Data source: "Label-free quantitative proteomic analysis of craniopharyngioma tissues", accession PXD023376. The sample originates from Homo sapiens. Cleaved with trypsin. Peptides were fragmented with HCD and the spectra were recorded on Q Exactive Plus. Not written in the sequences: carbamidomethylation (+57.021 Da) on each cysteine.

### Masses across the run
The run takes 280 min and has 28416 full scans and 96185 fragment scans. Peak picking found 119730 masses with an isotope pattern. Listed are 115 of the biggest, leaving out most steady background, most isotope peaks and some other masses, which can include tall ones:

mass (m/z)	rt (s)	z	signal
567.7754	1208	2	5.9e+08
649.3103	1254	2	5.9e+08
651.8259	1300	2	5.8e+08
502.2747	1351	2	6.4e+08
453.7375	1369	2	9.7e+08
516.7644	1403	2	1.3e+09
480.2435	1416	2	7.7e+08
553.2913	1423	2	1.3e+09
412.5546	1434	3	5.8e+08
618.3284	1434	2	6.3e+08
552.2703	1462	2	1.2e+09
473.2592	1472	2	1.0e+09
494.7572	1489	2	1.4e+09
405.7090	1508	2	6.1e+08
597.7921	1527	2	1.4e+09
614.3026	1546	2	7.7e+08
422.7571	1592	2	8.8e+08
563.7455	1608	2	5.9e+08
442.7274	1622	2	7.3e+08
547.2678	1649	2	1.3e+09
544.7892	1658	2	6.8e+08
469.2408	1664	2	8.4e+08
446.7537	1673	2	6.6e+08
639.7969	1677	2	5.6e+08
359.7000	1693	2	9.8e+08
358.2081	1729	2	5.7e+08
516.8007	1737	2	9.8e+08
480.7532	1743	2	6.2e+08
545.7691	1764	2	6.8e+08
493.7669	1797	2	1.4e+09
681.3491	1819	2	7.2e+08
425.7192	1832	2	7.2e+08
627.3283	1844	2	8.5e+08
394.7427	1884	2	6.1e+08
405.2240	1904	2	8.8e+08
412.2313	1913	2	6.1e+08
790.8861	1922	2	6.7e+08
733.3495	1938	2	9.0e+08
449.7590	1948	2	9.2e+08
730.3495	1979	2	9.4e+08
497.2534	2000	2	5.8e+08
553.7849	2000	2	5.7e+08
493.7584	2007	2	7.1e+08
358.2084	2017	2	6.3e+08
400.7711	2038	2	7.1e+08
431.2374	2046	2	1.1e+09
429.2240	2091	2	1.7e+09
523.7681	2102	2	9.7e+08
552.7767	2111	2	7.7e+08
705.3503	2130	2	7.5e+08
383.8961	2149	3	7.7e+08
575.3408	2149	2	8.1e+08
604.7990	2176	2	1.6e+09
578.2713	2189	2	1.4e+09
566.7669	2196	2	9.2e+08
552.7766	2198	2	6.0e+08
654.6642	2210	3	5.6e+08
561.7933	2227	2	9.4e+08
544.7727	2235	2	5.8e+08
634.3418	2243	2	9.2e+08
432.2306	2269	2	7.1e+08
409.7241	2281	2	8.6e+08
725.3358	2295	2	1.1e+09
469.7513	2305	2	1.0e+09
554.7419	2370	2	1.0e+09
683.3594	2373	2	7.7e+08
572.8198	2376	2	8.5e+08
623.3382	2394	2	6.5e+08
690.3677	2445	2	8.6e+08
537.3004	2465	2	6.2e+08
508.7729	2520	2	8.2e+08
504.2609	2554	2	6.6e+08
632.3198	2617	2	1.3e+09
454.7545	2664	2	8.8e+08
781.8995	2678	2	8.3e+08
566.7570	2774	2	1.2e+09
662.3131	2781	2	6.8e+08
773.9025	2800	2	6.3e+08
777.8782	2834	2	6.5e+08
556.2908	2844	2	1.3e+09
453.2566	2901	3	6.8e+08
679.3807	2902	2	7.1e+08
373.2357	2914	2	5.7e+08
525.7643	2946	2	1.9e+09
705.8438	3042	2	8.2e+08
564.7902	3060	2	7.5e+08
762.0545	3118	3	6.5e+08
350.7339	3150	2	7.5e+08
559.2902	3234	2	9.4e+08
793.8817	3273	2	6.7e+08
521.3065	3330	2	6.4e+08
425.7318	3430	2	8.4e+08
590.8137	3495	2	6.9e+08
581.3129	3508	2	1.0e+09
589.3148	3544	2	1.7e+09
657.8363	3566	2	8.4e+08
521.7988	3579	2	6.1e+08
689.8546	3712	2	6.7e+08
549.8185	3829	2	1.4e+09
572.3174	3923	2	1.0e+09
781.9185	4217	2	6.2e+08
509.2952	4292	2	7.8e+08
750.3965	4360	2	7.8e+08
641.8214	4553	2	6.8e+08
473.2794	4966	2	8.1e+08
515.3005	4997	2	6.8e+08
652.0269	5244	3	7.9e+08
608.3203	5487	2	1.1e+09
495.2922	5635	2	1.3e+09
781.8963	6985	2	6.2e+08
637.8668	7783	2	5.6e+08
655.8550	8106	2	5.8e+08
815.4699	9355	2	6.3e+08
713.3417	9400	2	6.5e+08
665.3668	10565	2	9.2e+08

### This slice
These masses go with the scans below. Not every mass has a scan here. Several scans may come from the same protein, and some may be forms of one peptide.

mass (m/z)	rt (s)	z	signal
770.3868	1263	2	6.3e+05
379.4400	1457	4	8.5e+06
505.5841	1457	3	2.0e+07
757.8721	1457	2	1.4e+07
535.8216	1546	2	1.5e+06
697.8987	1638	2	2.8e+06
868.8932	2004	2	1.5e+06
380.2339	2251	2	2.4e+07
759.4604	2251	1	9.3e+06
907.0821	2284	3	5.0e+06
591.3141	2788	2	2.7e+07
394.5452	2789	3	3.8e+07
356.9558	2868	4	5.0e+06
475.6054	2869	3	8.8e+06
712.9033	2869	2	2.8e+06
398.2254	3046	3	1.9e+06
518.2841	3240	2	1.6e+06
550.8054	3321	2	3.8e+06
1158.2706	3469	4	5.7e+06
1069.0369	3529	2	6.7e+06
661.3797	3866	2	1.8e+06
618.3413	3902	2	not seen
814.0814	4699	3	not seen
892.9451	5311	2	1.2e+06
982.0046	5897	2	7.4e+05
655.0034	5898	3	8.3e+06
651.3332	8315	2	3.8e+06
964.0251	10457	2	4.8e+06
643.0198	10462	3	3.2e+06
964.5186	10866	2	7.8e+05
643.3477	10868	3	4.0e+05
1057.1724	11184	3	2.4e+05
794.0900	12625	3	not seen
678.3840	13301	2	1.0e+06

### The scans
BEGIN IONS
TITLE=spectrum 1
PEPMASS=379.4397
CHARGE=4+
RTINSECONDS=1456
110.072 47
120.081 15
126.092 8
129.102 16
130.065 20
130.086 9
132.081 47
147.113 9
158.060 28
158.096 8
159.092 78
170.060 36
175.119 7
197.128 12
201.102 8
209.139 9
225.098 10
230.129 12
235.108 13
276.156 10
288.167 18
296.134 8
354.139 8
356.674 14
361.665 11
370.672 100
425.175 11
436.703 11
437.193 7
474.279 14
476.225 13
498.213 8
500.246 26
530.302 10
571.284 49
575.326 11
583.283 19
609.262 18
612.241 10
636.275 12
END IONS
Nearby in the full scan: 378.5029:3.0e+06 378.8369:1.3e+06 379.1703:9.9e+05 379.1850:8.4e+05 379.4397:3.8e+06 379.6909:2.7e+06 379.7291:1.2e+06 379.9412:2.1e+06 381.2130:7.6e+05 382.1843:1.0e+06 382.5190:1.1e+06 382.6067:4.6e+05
Fragment matches: 147.11 y1 +K; 474.28 y4 +GNR; 575.33 y5 +T; 288.17 y5^2; 129.10 y1-18; 130.09 y1-17; 571.28 y10-17^2; 476.23 b4-18; 110.07 imm. H
Top hit: ELNHMLSDTGNRK
Confidence: probable, 90%
Alternatives: nothing close
Source protein: Protein S100-A16 (S100A16, Q96FQ6)

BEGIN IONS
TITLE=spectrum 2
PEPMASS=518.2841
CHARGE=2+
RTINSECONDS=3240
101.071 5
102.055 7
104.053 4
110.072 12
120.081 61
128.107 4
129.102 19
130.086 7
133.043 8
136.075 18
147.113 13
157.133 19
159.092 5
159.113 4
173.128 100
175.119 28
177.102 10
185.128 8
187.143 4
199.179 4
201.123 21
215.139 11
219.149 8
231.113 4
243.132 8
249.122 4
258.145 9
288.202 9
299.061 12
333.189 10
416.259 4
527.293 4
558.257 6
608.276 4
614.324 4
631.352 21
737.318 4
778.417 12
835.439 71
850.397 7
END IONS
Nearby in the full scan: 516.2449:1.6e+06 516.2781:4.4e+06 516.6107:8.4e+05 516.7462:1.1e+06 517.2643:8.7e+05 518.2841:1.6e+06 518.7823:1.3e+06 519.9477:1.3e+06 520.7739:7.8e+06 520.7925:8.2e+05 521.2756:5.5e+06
Fragment matches: 175.12 y1 +R; 288.20 y2 +I; 416.26 y3 +Q; 631.35 y5 +NT; 778.42 y6 +F; 835.44 y7 +G; 201.12 b2 +SL; 258.15 b3 +G; 614.32 y5-17; 173.13 a2; 101.07 imm. Q; 120.08 imm. F
Top hit: SLGFNTQIR
Confidence: secure, 99%
Alternatives: nothing close
Source protein: Beta/gamma crystallin domain-containing protein 1 (CRYBG1, Q9Y4K1)

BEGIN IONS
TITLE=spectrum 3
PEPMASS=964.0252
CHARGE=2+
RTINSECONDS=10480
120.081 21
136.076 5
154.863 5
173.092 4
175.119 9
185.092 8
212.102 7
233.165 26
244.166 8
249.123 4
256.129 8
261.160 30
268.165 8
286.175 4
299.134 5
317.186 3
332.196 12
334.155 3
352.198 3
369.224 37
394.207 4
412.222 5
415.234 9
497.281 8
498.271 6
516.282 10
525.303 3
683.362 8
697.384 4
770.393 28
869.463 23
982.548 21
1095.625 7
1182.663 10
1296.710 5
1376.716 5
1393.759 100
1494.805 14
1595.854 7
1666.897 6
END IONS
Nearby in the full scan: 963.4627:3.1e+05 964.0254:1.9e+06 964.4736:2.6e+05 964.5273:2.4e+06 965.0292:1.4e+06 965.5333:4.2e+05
Fragment matches: 175.12 y1 +R; 369.22 y3 +PP; 497.28 y4 +Q; 683.36 y5 +W; 770.39 y6 +S; 869.46 y7 +V; 982.55 y8 +L; 1095.63 y9 +L; 1182.66 y10 +S; 1296.71 y11 +N; 1393.76 y12 +P; 697.38 y12^2; 1494.81 y13 +T; 1595.85 y14 +T; 1666.90 y15 +A; 261.16 b2 +FL; 332.20 b3 +A; 352.20 y3-17; 415.23 b4-18; 516.28 b5-18; 233.17 a2; 173.09 internal AT; 212.10 internal PN; 268.17 internal LAT-18; 286.18 internal LAT; 299.13 internal PNS; 412.22 internal PNSL; 525.30 internal PNSLL; 120.08 imm. F
Top hit: FLATTPNSLLVSWQPPR
Confidence: secure, 99%
Alternatives: nothing close
Source protein: Fibronectin (FN1, P02751)

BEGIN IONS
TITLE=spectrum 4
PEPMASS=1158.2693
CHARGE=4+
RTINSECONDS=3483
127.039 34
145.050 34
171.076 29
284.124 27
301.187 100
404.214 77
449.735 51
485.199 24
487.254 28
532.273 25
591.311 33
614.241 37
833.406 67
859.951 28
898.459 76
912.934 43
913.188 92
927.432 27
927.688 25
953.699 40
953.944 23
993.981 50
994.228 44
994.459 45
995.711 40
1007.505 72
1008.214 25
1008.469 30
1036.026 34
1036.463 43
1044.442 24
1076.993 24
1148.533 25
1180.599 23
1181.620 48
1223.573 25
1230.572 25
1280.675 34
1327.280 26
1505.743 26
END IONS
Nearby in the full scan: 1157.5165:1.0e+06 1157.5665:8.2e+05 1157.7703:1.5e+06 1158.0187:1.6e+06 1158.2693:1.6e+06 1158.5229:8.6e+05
Fragment matches: -
Top hit: unassigned

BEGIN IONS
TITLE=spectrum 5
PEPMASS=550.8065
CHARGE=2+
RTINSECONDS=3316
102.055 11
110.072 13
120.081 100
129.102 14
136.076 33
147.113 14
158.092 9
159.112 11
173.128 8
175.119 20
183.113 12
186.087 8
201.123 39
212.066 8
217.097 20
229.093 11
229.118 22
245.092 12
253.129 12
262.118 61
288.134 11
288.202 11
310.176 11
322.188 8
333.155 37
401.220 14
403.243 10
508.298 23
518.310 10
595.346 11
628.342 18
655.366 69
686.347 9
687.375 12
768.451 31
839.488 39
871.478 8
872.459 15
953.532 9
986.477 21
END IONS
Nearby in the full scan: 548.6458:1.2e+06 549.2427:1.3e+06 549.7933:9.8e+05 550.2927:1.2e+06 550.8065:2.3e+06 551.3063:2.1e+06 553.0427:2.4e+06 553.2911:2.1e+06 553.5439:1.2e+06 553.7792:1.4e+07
Fragment matches: 253.13 y2 +PH; 508.30 y4 +VR; 655.37 y5 +F; 768.45 y6 +L; 839.49 y7 +A; 953.53 y8 +N; 262.12 b2 +FN; 333.16 b3 +A; 245.09 b2-17; 158.09 internal NA-28; 186.09 internal NA; 403.24 internal FVR; 110.07 imm. H; 120.08 imm. F
Top hit: FNALFVRPH
Confidence: secure, 99%
Alternatives: nothing close
Source protein: Cytoplasmic dynein 1 heavy chain 1 (DYNC1H1, Q14204)

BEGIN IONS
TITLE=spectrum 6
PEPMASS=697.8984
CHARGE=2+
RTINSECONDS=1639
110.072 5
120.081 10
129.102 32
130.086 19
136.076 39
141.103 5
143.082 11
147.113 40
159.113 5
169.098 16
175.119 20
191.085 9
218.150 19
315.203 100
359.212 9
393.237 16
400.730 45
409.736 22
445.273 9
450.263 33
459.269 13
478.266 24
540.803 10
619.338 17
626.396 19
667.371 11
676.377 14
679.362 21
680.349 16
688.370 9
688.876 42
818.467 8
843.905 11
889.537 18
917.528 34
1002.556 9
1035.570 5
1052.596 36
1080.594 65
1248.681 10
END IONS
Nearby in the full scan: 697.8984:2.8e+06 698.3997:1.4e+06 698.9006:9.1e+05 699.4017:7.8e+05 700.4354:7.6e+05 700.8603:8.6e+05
Fragment matches: 147.11 y1 +K; 218.15 y2 +A; 315.20 y3 +P; 478.27 y4 +Y; 1002.56 y9; 393.24 b3 +RVH; 359.21 b6^2 +PQV; 818.47 b7 +T; 409.74 b7^2; 917.53 b8 +V; 459.27 b8^2; 1080.59 b9 +Y; 540.80 b9^2; 1248.68 b11 +PA; 129.10 y1-18; 130.09 y1-17; 400.73 b7-18^2; 450.26 b8-18^2; 889.54 a8; 1052.60 a9; 141.10 internal PA-28; 169.10 internal PA; 688.37 internal PQVTVY; 110.07 imm. H; 136.08 imm. Y
Top hit: RVHPQVTVYPAK
Confidence: secure, 99%
Alternatives: nothing close
Source protein: HLA class II histocompatibility antigen, DR beta 3 chain (HLA-DRB3, P79483)

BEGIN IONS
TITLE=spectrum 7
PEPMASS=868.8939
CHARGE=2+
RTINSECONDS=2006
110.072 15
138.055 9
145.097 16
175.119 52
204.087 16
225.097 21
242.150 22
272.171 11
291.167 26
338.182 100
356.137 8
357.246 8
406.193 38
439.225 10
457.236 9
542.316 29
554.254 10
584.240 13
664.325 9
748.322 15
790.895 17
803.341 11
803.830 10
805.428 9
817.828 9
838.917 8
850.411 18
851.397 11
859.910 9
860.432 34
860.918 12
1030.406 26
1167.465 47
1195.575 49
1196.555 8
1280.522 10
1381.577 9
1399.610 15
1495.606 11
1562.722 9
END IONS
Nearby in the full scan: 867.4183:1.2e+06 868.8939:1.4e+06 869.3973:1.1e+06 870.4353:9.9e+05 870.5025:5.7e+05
Fragment matches: 175.12 y1 +R; 338.18 y2 +Y; 554.25 y4 +TD; 1030.41 y8; 1167.47 y9 +H; 584.24 y9^2; 1381.58 y11 +TL; 748.32 y12^2 +N; 242.15 b2 +IQ; 457.24 b4 +NT; 1399.61 b12; 803.34 y13-18^2; 803.83 y13-17^2; 439.23 b4-18; 110.07 imm. H
Top hit: IQNTLHCCGVTDYR
Confidence: secure, 99%
Alternatives: nothing close
Source protein: Tetraspanin-6 (TSPAN6, O43657)

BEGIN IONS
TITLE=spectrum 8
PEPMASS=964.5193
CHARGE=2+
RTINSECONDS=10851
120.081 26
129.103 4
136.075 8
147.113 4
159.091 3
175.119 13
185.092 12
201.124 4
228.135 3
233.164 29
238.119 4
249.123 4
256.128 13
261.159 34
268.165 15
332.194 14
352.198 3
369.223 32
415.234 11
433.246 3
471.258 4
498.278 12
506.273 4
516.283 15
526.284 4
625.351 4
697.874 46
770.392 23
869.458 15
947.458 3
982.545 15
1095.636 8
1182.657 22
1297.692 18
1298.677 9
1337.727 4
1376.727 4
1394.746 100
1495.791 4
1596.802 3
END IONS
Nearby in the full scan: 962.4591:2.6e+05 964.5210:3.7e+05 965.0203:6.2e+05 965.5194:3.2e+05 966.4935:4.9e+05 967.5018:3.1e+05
Relative to scan 3, the neutral mass is about 0.99 Da heavier. The peaks in common include scan 3's b3, y1, y3, y6, y7, y8, y9 and y10. Shifted by that mass, divided by the ion's charge: that scan's y11 to 1297.69, y12 to 1394.75, y12^2 to 697.87, y13 to 1495.79.
Fragment matches: 175.12 y1 +R; 369.22 y3 +PP; 770.39 y6 +SWQ; 869.46 y7 +V; 982.55 y8 +L; 1095.64 y9 +L; 1182.66 y10 +S; 1297.69 y11 +N[Deamidated]; 1394.75 y12 +P; 697.87 y12^2; 1495.79 y13 +T; 261.16 b2 +FL; 332.19 b3 +A; 433.25 b4 +T; 352.20 y3-17; 1376.73 y12-18; 415.23 b4-18; 516.28 b5-18; 233.16 a2; 201.12 internal SL; 526.28 internal PN[Deamidated]SLL; 625.35 internal PN[Deamidated]SLLV; 120.08 imm. F; 159.09 imm. W
Top hit: FLATTPN[Deamidated]SLLVSWQPPR
Confidence: secure, 99%
Alternatives: nothing close
Source protein: Fibronectin (FN1, P02751)

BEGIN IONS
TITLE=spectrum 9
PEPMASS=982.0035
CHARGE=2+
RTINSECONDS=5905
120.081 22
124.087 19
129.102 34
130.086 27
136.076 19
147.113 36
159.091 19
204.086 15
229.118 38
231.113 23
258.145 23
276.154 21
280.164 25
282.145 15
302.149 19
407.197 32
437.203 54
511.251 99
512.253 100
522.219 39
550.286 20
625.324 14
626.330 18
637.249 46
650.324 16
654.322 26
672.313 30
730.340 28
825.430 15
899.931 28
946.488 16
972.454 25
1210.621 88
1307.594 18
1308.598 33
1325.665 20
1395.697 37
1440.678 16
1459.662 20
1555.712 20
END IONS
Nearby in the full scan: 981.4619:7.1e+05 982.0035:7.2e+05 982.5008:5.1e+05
Fragment matches: 147.11 y1 +K; 672.31 y5; 1210.62 y10; 1395.70 y12 +GQ; 625.32 b6; 129.10 y1-18; 130.09 y1-17; 437.20 b4-18; 550.29 b5-18
Top hit: EPVELGQPNTLICHIDK
Confidence: probable, 85%
Alternatives: nothing close
Source protein: HLA class II histocompatibility antigen, DP alpha 1 chain (HLA-DPA1, P20036)

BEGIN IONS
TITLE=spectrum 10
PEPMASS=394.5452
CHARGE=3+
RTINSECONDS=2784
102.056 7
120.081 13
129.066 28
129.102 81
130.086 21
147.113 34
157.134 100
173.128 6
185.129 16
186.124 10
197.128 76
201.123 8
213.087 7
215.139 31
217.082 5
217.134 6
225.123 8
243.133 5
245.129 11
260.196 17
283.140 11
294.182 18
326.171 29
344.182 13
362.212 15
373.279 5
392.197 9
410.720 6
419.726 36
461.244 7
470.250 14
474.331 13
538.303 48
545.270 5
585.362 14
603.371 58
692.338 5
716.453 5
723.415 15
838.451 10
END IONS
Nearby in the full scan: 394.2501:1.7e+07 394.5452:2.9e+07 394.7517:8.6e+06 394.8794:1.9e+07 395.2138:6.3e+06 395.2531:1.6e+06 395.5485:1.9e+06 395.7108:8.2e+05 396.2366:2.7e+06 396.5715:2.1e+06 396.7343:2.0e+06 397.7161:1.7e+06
Fragment matches: 147.11 y1 +K; 294.18 y2 +F; 838.45 y7; 419.73 y7^2; 470.25 y8^2 +T; 243.13 b2 +IE; 344.18 b3 +T; 129.10 y1-18; 130.09 y1-17; 461.24 y8-18^2; 225.12 b2-18; 326.17 b3-18; 215.14 a2; 102.06 imm. E; 120.08 imm. F
Top hit: IETIPNGYFK
Confidence: probable, 90%
Alternatives: nothing close
Source protein: Prolargin (PRELP, P51888)

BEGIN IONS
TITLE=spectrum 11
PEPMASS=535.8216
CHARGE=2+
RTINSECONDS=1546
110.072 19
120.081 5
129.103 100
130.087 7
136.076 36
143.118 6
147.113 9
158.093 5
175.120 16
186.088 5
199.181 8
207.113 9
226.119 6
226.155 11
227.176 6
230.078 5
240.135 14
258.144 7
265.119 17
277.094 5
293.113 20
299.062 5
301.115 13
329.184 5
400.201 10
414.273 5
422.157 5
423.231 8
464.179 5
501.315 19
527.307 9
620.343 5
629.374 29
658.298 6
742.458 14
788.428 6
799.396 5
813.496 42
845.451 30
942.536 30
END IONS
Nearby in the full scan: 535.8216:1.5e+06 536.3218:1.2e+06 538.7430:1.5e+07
Fragment matches: 175.12 y1 +R; 501.32 y5; 629.37 y6 +Q; 742.46 y7 +I; 813.50 y8 +A; 942.54 y9 +E; 258.14 b2 +KE; 329.18 b3 +A; 158.09 y1-17; 240.14 b2-18; 527.31 p-17^2
Top hit: KEAIQGGIVR
Confidence: secure, 99%
Alternatives: nothing close
Source protein: Platelet endothelial cell adhesion molecule (PECAM1, P16284)

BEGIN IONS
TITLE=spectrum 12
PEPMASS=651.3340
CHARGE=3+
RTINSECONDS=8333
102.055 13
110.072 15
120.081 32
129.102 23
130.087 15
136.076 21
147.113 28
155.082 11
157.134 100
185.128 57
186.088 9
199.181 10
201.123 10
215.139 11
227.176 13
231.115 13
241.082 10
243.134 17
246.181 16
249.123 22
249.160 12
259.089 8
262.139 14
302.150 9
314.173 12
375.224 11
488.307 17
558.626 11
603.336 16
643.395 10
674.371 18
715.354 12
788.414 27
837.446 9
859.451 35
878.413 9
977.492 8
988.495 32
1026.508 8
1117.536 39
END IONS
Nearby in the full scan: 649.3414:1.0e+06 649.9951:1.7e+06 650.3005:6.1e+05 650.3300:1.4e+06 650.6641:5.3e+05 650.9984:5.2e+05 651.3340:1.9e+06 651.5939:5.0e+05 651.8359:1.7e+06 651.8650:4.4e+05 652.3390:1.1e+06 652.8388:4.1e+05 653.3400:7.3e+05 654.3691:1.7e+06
Fragment matches: -
Top hit: unassigned

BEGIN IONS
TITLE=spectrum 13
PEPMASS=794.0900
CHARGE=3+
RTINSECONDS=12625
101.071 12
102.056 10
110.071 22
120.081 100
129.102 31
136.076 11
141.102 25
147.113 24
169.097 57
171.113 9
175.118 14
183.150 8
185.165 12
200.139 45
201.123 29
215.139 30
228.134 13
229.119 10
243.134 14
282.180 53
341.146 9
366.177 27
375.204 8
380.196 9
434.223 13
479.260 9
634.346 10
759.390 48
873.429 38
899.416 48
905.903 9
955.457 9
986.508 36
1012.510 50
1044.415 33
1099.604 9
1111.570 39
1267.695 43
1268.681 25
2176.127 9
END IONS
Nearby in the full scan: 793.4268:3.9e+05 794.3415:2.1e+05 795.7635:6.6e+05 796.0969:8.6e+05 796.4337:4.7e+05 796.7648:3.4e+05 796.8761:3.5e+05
Fragment matches: -
Top hit: unknown

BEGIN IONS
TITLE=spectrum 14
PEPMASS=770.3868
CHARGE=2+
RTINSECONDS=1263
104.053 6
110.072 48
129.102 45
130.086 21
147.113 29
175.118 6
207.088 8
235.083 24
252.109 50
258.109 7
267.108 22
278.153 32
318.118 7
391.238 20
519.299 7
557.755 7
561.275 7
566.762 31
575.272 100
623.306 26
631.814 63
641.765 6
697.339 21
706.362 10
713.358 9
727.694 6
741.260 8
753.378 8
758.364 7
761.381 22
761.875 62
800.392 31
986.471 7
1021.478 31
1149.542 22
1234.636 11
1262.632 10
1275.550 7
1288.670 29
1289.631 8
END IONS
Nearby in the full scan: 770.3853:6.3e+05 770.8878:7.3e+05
Fragment matches: 147.11 y1 +K; 278.15 y2 +M; 391.24 y3 +L; 519.30 y4 +Q; 1288.67 y11; 713.36 y12^2 +H; 252.11 b2 +NH; 623.31 b5 +SQR; 1021.48 b9; 1149.54 b10 +Q; 575.27 b10^2; 1262.63 b11 +L; 631.81 b11^2; 697.34 b12^2 +M; 129.10 y1-18; 130.09 y1-17; 235.08 b2-17; 566.76 b10-17^2; 1234.64 a11; 761.38 p-18^2; 761.88 p-17^2; 258.11 internal EQ; 104.05 imm. M; 110.07 imm. H
Top hit: NHSQRPATEQLMK
Confidence: secure, 99%
Alternatives: nothing close
Source protein: TRAF2 and NCK-interacting protein kinase (TNIK, Q9UKE5)

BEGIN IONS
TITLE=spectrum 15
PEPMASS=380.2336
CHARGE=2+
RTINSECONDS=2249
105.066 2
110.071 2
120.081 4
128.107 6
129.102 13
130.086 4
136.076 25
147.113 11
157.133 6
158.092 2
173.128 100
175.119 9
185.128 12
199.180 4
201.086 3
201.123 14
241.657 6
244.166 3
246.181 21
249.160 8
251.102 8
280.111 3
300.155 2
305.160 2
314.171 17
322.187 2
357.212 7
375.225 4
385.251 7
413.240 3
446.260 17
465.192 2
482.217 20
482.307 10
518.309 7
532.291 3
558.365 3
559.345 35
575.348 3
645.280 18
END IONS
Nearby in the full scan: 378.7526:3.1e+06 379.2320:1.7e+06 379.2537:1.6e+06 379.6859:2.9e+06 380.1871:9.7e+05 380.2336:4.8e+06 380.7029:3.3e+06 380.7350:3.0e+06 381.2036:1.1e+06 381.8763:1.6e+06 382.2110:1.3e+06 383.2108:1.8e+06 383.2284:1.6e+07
Fragment matches: 147.11 y1 +K; 246.18 y2 +V; 375.23 y3 +E; 446.26 y4 +A; 559.35 y5 +I; 201.12 b2 +VT; 129.10 y1-18; 130.09 y1-17; 357.21 y3-18; 322.19 y6-17^2; 173.13 a2; 157.13 internal IA-28; 185.13 internal IA; 201.09 internal AE; 300.16 internal AEV; 314.17 internal IAE; 413.24 internal IAEV
Top hit: VTIAEVK
Confidence: secure, 99%
Alternatives: nothing close
Source protein: Transcription factor AP-2-delta (TFAP2D, Q7Z6R9)

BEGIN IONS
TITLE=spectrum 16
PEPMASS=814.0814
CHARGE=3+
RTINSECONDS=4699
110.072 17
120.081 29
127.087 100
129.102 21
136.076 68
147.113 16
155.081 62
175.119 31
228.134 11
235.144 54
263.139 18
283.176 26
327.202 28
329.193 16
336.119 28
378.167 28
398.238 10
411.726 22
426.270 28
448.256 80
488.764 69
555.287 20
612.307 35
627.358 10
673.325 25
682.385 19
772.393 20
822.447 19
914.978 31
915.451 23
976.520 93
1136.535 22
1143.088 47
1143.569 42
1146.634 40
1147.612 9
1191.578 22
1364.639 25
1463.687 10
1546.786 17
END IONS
Fragment matches: 175.12 y1 +R; 263.14 b2 +VY; 235.14 a2; 136.08 imm. Y
Top hit: VYYSQTTQTESRPLMGPGIRR
Confidence: outside chance, 35%
Alternatives: nothing close

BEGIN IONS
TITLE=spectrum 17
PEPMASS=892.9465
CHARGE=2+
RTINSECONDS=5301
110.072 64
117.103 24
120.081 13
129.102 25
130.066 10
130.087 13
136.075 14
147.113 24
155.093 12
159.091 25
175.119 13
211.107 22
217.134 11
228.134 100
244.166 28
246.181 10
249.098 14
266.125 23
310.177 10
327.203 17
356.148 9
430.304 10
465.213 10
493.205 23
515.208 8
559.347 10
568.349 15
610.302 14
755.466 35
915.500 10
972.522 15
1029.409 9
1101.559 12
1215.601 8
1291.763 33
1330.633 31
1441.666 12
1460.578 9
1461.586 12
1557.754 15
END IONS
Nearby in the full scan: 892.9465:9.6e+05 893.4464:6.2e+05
Fragment matches: 147.11 y1 +K; 246.18 y2 +V; 430.30 y4 +AL; 559.35 y5 +E; 755.47 y7 +PV; 915.50 y8 +C; 972.52 y9 +G; 1101.56 y10 +E; 1215.60 y11 +N; 1330.63 y12 +D; 1557.75 y14 +VQ; 228.13 b2 +VQ; 327.20 b3 +V; 129.10 y1-18; 130.09 y1-17; 1441.67 y13-17; 211.11 b2-17; 310.18 b3-17
Top hit: VQVQDNEGCPVEALVK
Confidence: secure, 99%
Alternatives: nothing close
Source protein: Filamin-A (FLNA, P21333)

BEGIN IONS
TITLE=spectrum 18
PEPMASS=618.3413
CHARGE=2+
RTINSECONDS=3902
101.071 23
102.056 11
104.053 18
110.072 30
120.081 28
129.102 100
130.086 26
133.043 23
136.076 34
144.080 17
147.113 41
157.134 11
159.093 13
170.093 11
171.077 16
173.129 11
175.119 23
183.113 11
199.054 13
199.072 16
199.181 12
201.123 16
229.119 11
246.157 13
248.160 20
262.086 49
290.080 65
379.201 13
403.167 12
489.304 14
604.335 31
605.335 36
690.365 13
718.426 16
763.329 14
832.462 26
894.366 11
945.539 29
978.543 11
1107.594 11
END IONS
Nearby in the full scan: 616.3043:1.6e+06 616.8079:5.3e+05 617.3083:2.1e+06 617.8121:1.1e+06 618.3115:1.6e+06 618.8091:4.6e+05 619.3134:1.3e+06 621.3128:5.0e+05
Fragment matches: 147.11 y1 +K; 248.16 y2 +T; 379.20 y3 +M; 978.54 y8; 129.10 y1-18; 130.09 y1-17; 102.06 imm. E; 104.05 imm. M
Top hit: KEMELLIMTK
Confidence: secure, 99%
Alternatives: nothing close
Source protein: Collagen alpha-1(XVII) chain (COL17A1, Q9UMD9)

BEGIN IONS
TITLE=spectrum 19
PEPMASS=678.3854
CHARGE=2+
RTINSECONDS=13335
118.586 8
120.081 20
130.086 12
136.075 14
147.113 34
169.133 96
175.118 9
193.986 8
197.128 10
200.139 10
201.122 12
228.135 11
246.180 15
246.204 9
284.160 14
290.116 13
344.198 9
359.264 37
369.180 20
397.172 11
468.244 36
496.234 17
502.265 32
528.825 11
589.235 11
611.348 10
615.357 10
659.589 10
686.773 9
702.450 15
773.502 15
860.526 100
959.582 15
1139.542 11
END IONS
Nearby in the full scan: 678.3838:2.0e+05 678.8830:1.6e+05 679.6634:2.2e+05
Fragment matches: 147.11 y1 +K; 246.18 y2 +V; 359.26 y3 +L; 702.45 y6 +MLV; 773.50 y7 +A; 860.53 y8 +S; 959.58 y9 +V; 528.83 y10^2 +P; 397.17 b4; 496.23 b5 +V; 130.09 y1-17; 468.24 a5; 169.13 internal PV-28; 197.13 internal PV; 284.16 internal SPV; 290.12 internal SAM; 344.20 internal MLV
Top hit: [Gln->pyro-Glu]-QTSPVSAMLVLVK
Confidence: secure, 99%
Alternatives: nothing close
Source protein: EGF-containing fibulin-like extracellular matrix protein 1 (EFEMP1, Q12805)

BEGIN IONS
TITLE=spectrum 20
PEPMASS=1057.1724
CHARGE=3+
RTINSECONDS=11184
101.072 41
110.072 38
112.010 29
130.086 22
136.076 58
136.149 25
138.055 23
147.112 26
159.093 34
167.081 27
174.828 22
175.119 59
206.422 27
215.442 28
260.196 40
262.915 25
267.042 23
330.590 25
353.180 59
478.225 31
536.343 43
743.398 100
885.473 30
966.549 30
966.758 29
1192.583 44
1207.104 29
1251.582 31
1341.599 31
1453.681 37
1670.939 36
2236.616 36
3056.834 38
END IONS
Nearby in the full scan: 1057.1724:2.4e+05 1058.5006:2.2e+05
Fragment matches: -
Top hit: unidentified

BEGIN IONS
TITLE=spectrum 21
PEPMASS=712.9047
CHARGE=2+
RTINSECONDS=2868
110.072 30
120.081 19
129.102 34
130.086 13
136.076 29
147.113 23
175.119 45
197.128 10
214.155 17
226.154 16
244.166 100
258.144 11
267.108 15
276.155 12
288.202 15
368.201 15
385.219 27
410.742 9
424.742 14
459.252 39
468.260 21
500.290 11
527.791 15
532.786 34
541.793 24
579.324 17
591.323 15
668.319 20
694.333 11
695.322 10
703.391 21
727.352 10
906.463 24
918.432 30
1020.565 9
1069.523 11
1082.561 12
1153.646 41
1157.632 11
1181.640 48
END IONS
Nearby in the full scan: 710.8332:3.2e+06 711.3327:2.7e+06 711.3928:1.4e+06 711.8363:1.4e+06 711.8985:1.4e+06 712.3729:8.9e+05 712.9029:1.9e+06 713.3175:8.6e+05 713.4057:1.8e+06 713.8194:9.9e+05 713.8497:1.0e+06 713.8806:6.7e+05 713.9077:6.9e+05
Fragment matches: 147.11 y1 +K; 244.17 y2 +P; 385.22 b3 +LRN[Deamidated]; 368.20 b7^2; 424.74 b8^2 +I; 468.26 b9^2 +S; 1082.56 b10 +F; 541.79 b10^2; 1181.64 b11 +V; 591.32 b11^2; 129.10 y1-18; 130.09 y1-17; 226.15 y2-18; 459.25 b9-18^2; 532.79 b10-18^2; 1153.65 a11; 197.13 internal VP; 258.14 internal GIS; 110.07 imm. H; 120.08 imm. F
Top hit: LRN[Deamidated]GHVGISFVPK
Confidence: probable, 95%
Alternatives: nothing close
Source protein: Filamin-A (FLNA, P21333)

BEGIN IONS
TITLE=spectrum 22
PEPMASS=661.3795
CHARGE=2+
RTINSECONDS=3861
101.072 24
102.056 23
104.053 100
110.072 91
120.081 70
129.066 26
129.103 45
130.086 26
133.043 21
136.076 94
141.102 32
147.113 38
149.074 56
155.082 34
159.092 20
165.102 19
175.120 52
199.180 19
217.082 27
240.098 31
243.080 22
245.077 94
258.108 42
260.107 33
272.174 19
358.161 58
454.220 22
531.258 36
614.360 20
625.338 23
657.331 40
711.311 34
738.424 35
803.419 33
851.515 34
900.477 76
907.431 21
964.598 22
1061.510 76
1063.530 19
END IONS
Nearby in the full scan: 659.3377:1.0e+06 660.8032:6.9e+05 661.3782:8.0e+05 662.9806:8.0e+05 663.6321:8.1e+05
Fragment matches: 147.11 y1 +K; 625.34 y6; 738.42 y7 +L; 851.52 y8 +L; 964.60 y9 +L; 245.08 b2 +DE; 358.16 b3 +I; 129.10 y1-18; 130.09 y1-17; 217.08 a2; 101.07 imm. Q; 102.06 imm. E; 110.07 imm. H
Top hit: DEILLLHQAAAK
Confidence: secure, 99%
Alternatives: nothing close
Source protein: Sarcolemmal membrane-associated protein (SLMAP, Q14BN4)

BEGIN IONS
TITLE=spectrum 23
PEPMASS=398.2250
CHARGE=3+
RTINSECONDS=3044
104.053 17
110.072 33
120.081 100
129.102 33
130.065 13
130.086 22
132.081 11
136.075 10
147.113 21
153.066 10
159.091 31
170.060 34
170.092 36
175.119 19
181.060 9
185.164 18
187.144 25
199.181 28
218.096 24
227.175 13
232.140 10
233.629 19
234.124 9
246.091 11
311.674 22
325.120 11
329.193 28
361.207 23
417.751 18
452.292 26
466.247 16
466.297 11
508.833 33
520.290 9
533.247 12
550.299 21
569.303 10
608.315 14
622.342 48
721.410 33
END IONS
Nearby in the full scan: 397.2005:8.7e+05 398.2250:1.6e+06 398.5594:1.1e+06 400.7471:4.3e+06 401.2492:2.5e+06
Fragment matches: 175.12 y1 +R; 329.19 y3 +GP; 466.25 y4 +H; 233.63 y4^2; 622.34 y6 +GV; 311.67 y6^2; 721.41 y7 +V; 361.21 y7^2; 417.75 y8^2 +L; 246.09 b2 +NM; 218.10 a2; 104.05 imm. M; 110.07 imm. H
Top hit: NMLLVGVHGPR
Confidence: secure, 99%
Alternatives: nothing close
Source protein: Filamin-A (FLNA, P21333)

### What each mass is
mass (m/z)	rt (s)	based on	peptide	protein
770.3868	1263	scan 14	NHSQRPATEQLMK	TNIK
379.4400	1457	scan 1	ELNHMLSDTGNRK	S100A16
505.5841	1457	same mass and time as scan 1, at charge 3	ELNHMLSDTGNRK	S100A16
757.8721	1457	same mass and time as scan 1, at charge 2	ELNHMLSDTGNRK	S100A16
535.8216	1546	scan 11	KEAIQGGIVR	PECAM1
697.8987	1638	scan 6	RVHPQVTVYPAK	HLA-DRB3
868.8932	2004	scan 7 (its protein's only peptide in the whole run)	IQNTLHCCGVTDYR	TSPAN6 (rests on one peptide)
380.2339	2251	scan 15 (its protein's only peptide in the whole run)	VTIAEVK	TFAP2D (rests on one peptide)
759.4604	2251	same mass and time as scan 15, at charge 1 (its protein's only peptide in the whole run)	VTIAEVK	TFAP2D (rests on one peptide)
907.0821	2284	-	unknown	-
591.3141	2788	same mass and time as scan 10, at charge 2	IETIPNGYFK	PRELP
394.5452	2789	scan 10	IETIPNGYFK	PRELP
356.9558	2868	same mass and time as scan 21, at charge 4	LRN[Deamidated]GHVGISFVPK	FLNA
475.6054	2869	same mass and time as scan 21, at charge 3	LRN[Deamidated]GHVGISFVPK	FLNA
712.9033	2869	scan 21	LRN[Deamidated]GHVGISFVPK	FLNA
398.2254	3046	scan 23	NMLLVGVHGPR	FLNA
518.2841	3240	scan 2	SLGFNTQIR	CRYBG1
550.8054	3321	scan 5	FNALFVRPH	DYNC1H1
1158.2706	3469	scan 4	unknown	-
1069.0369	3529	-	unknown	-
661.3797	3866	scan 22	DEILLLHQAAAK	SLMAP
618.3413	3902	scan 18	KEMELLIMTK	COL17A1
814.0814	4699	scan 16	VYYSQTTQTESRPLMGPGIRR (only a guess)	-
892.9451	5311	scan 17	VQVQDNEGCPVEALVK	FLNA
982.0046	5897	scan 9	EPVELGQPNTLICHIDK	HLA-DPA1
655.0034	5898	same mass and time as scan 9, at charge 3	EPVELGQPNTLICHIDK	HLA-DPA1
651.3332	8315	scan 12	unknown	-
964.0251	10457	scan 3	FLATTPNSLLVSWQPPR	FN1
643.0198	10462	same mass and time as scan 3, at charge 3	FLATTPNSLLVSWQPPR	FN1
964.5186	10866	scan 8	FLATTPN[Deamidated]SLLVSWQPPR	FN1
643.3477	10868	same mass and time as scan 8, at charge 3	FLATTPN[Deamidated]SLLVSWQPPR	FN1
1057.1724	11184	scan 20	unknown	-
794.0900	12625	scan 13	unknown	-
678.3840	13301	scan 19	[Gln->pyro-Glu]-QTSPVSAMLVLVK	EFEMP1

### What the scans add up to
- Scans 17, 21 and 23: 3 peptides of Filamin-A (FLNA, P21333). These scans cover residues 709-724, 2002-2014 and 2588-2598 of its 2647 residues.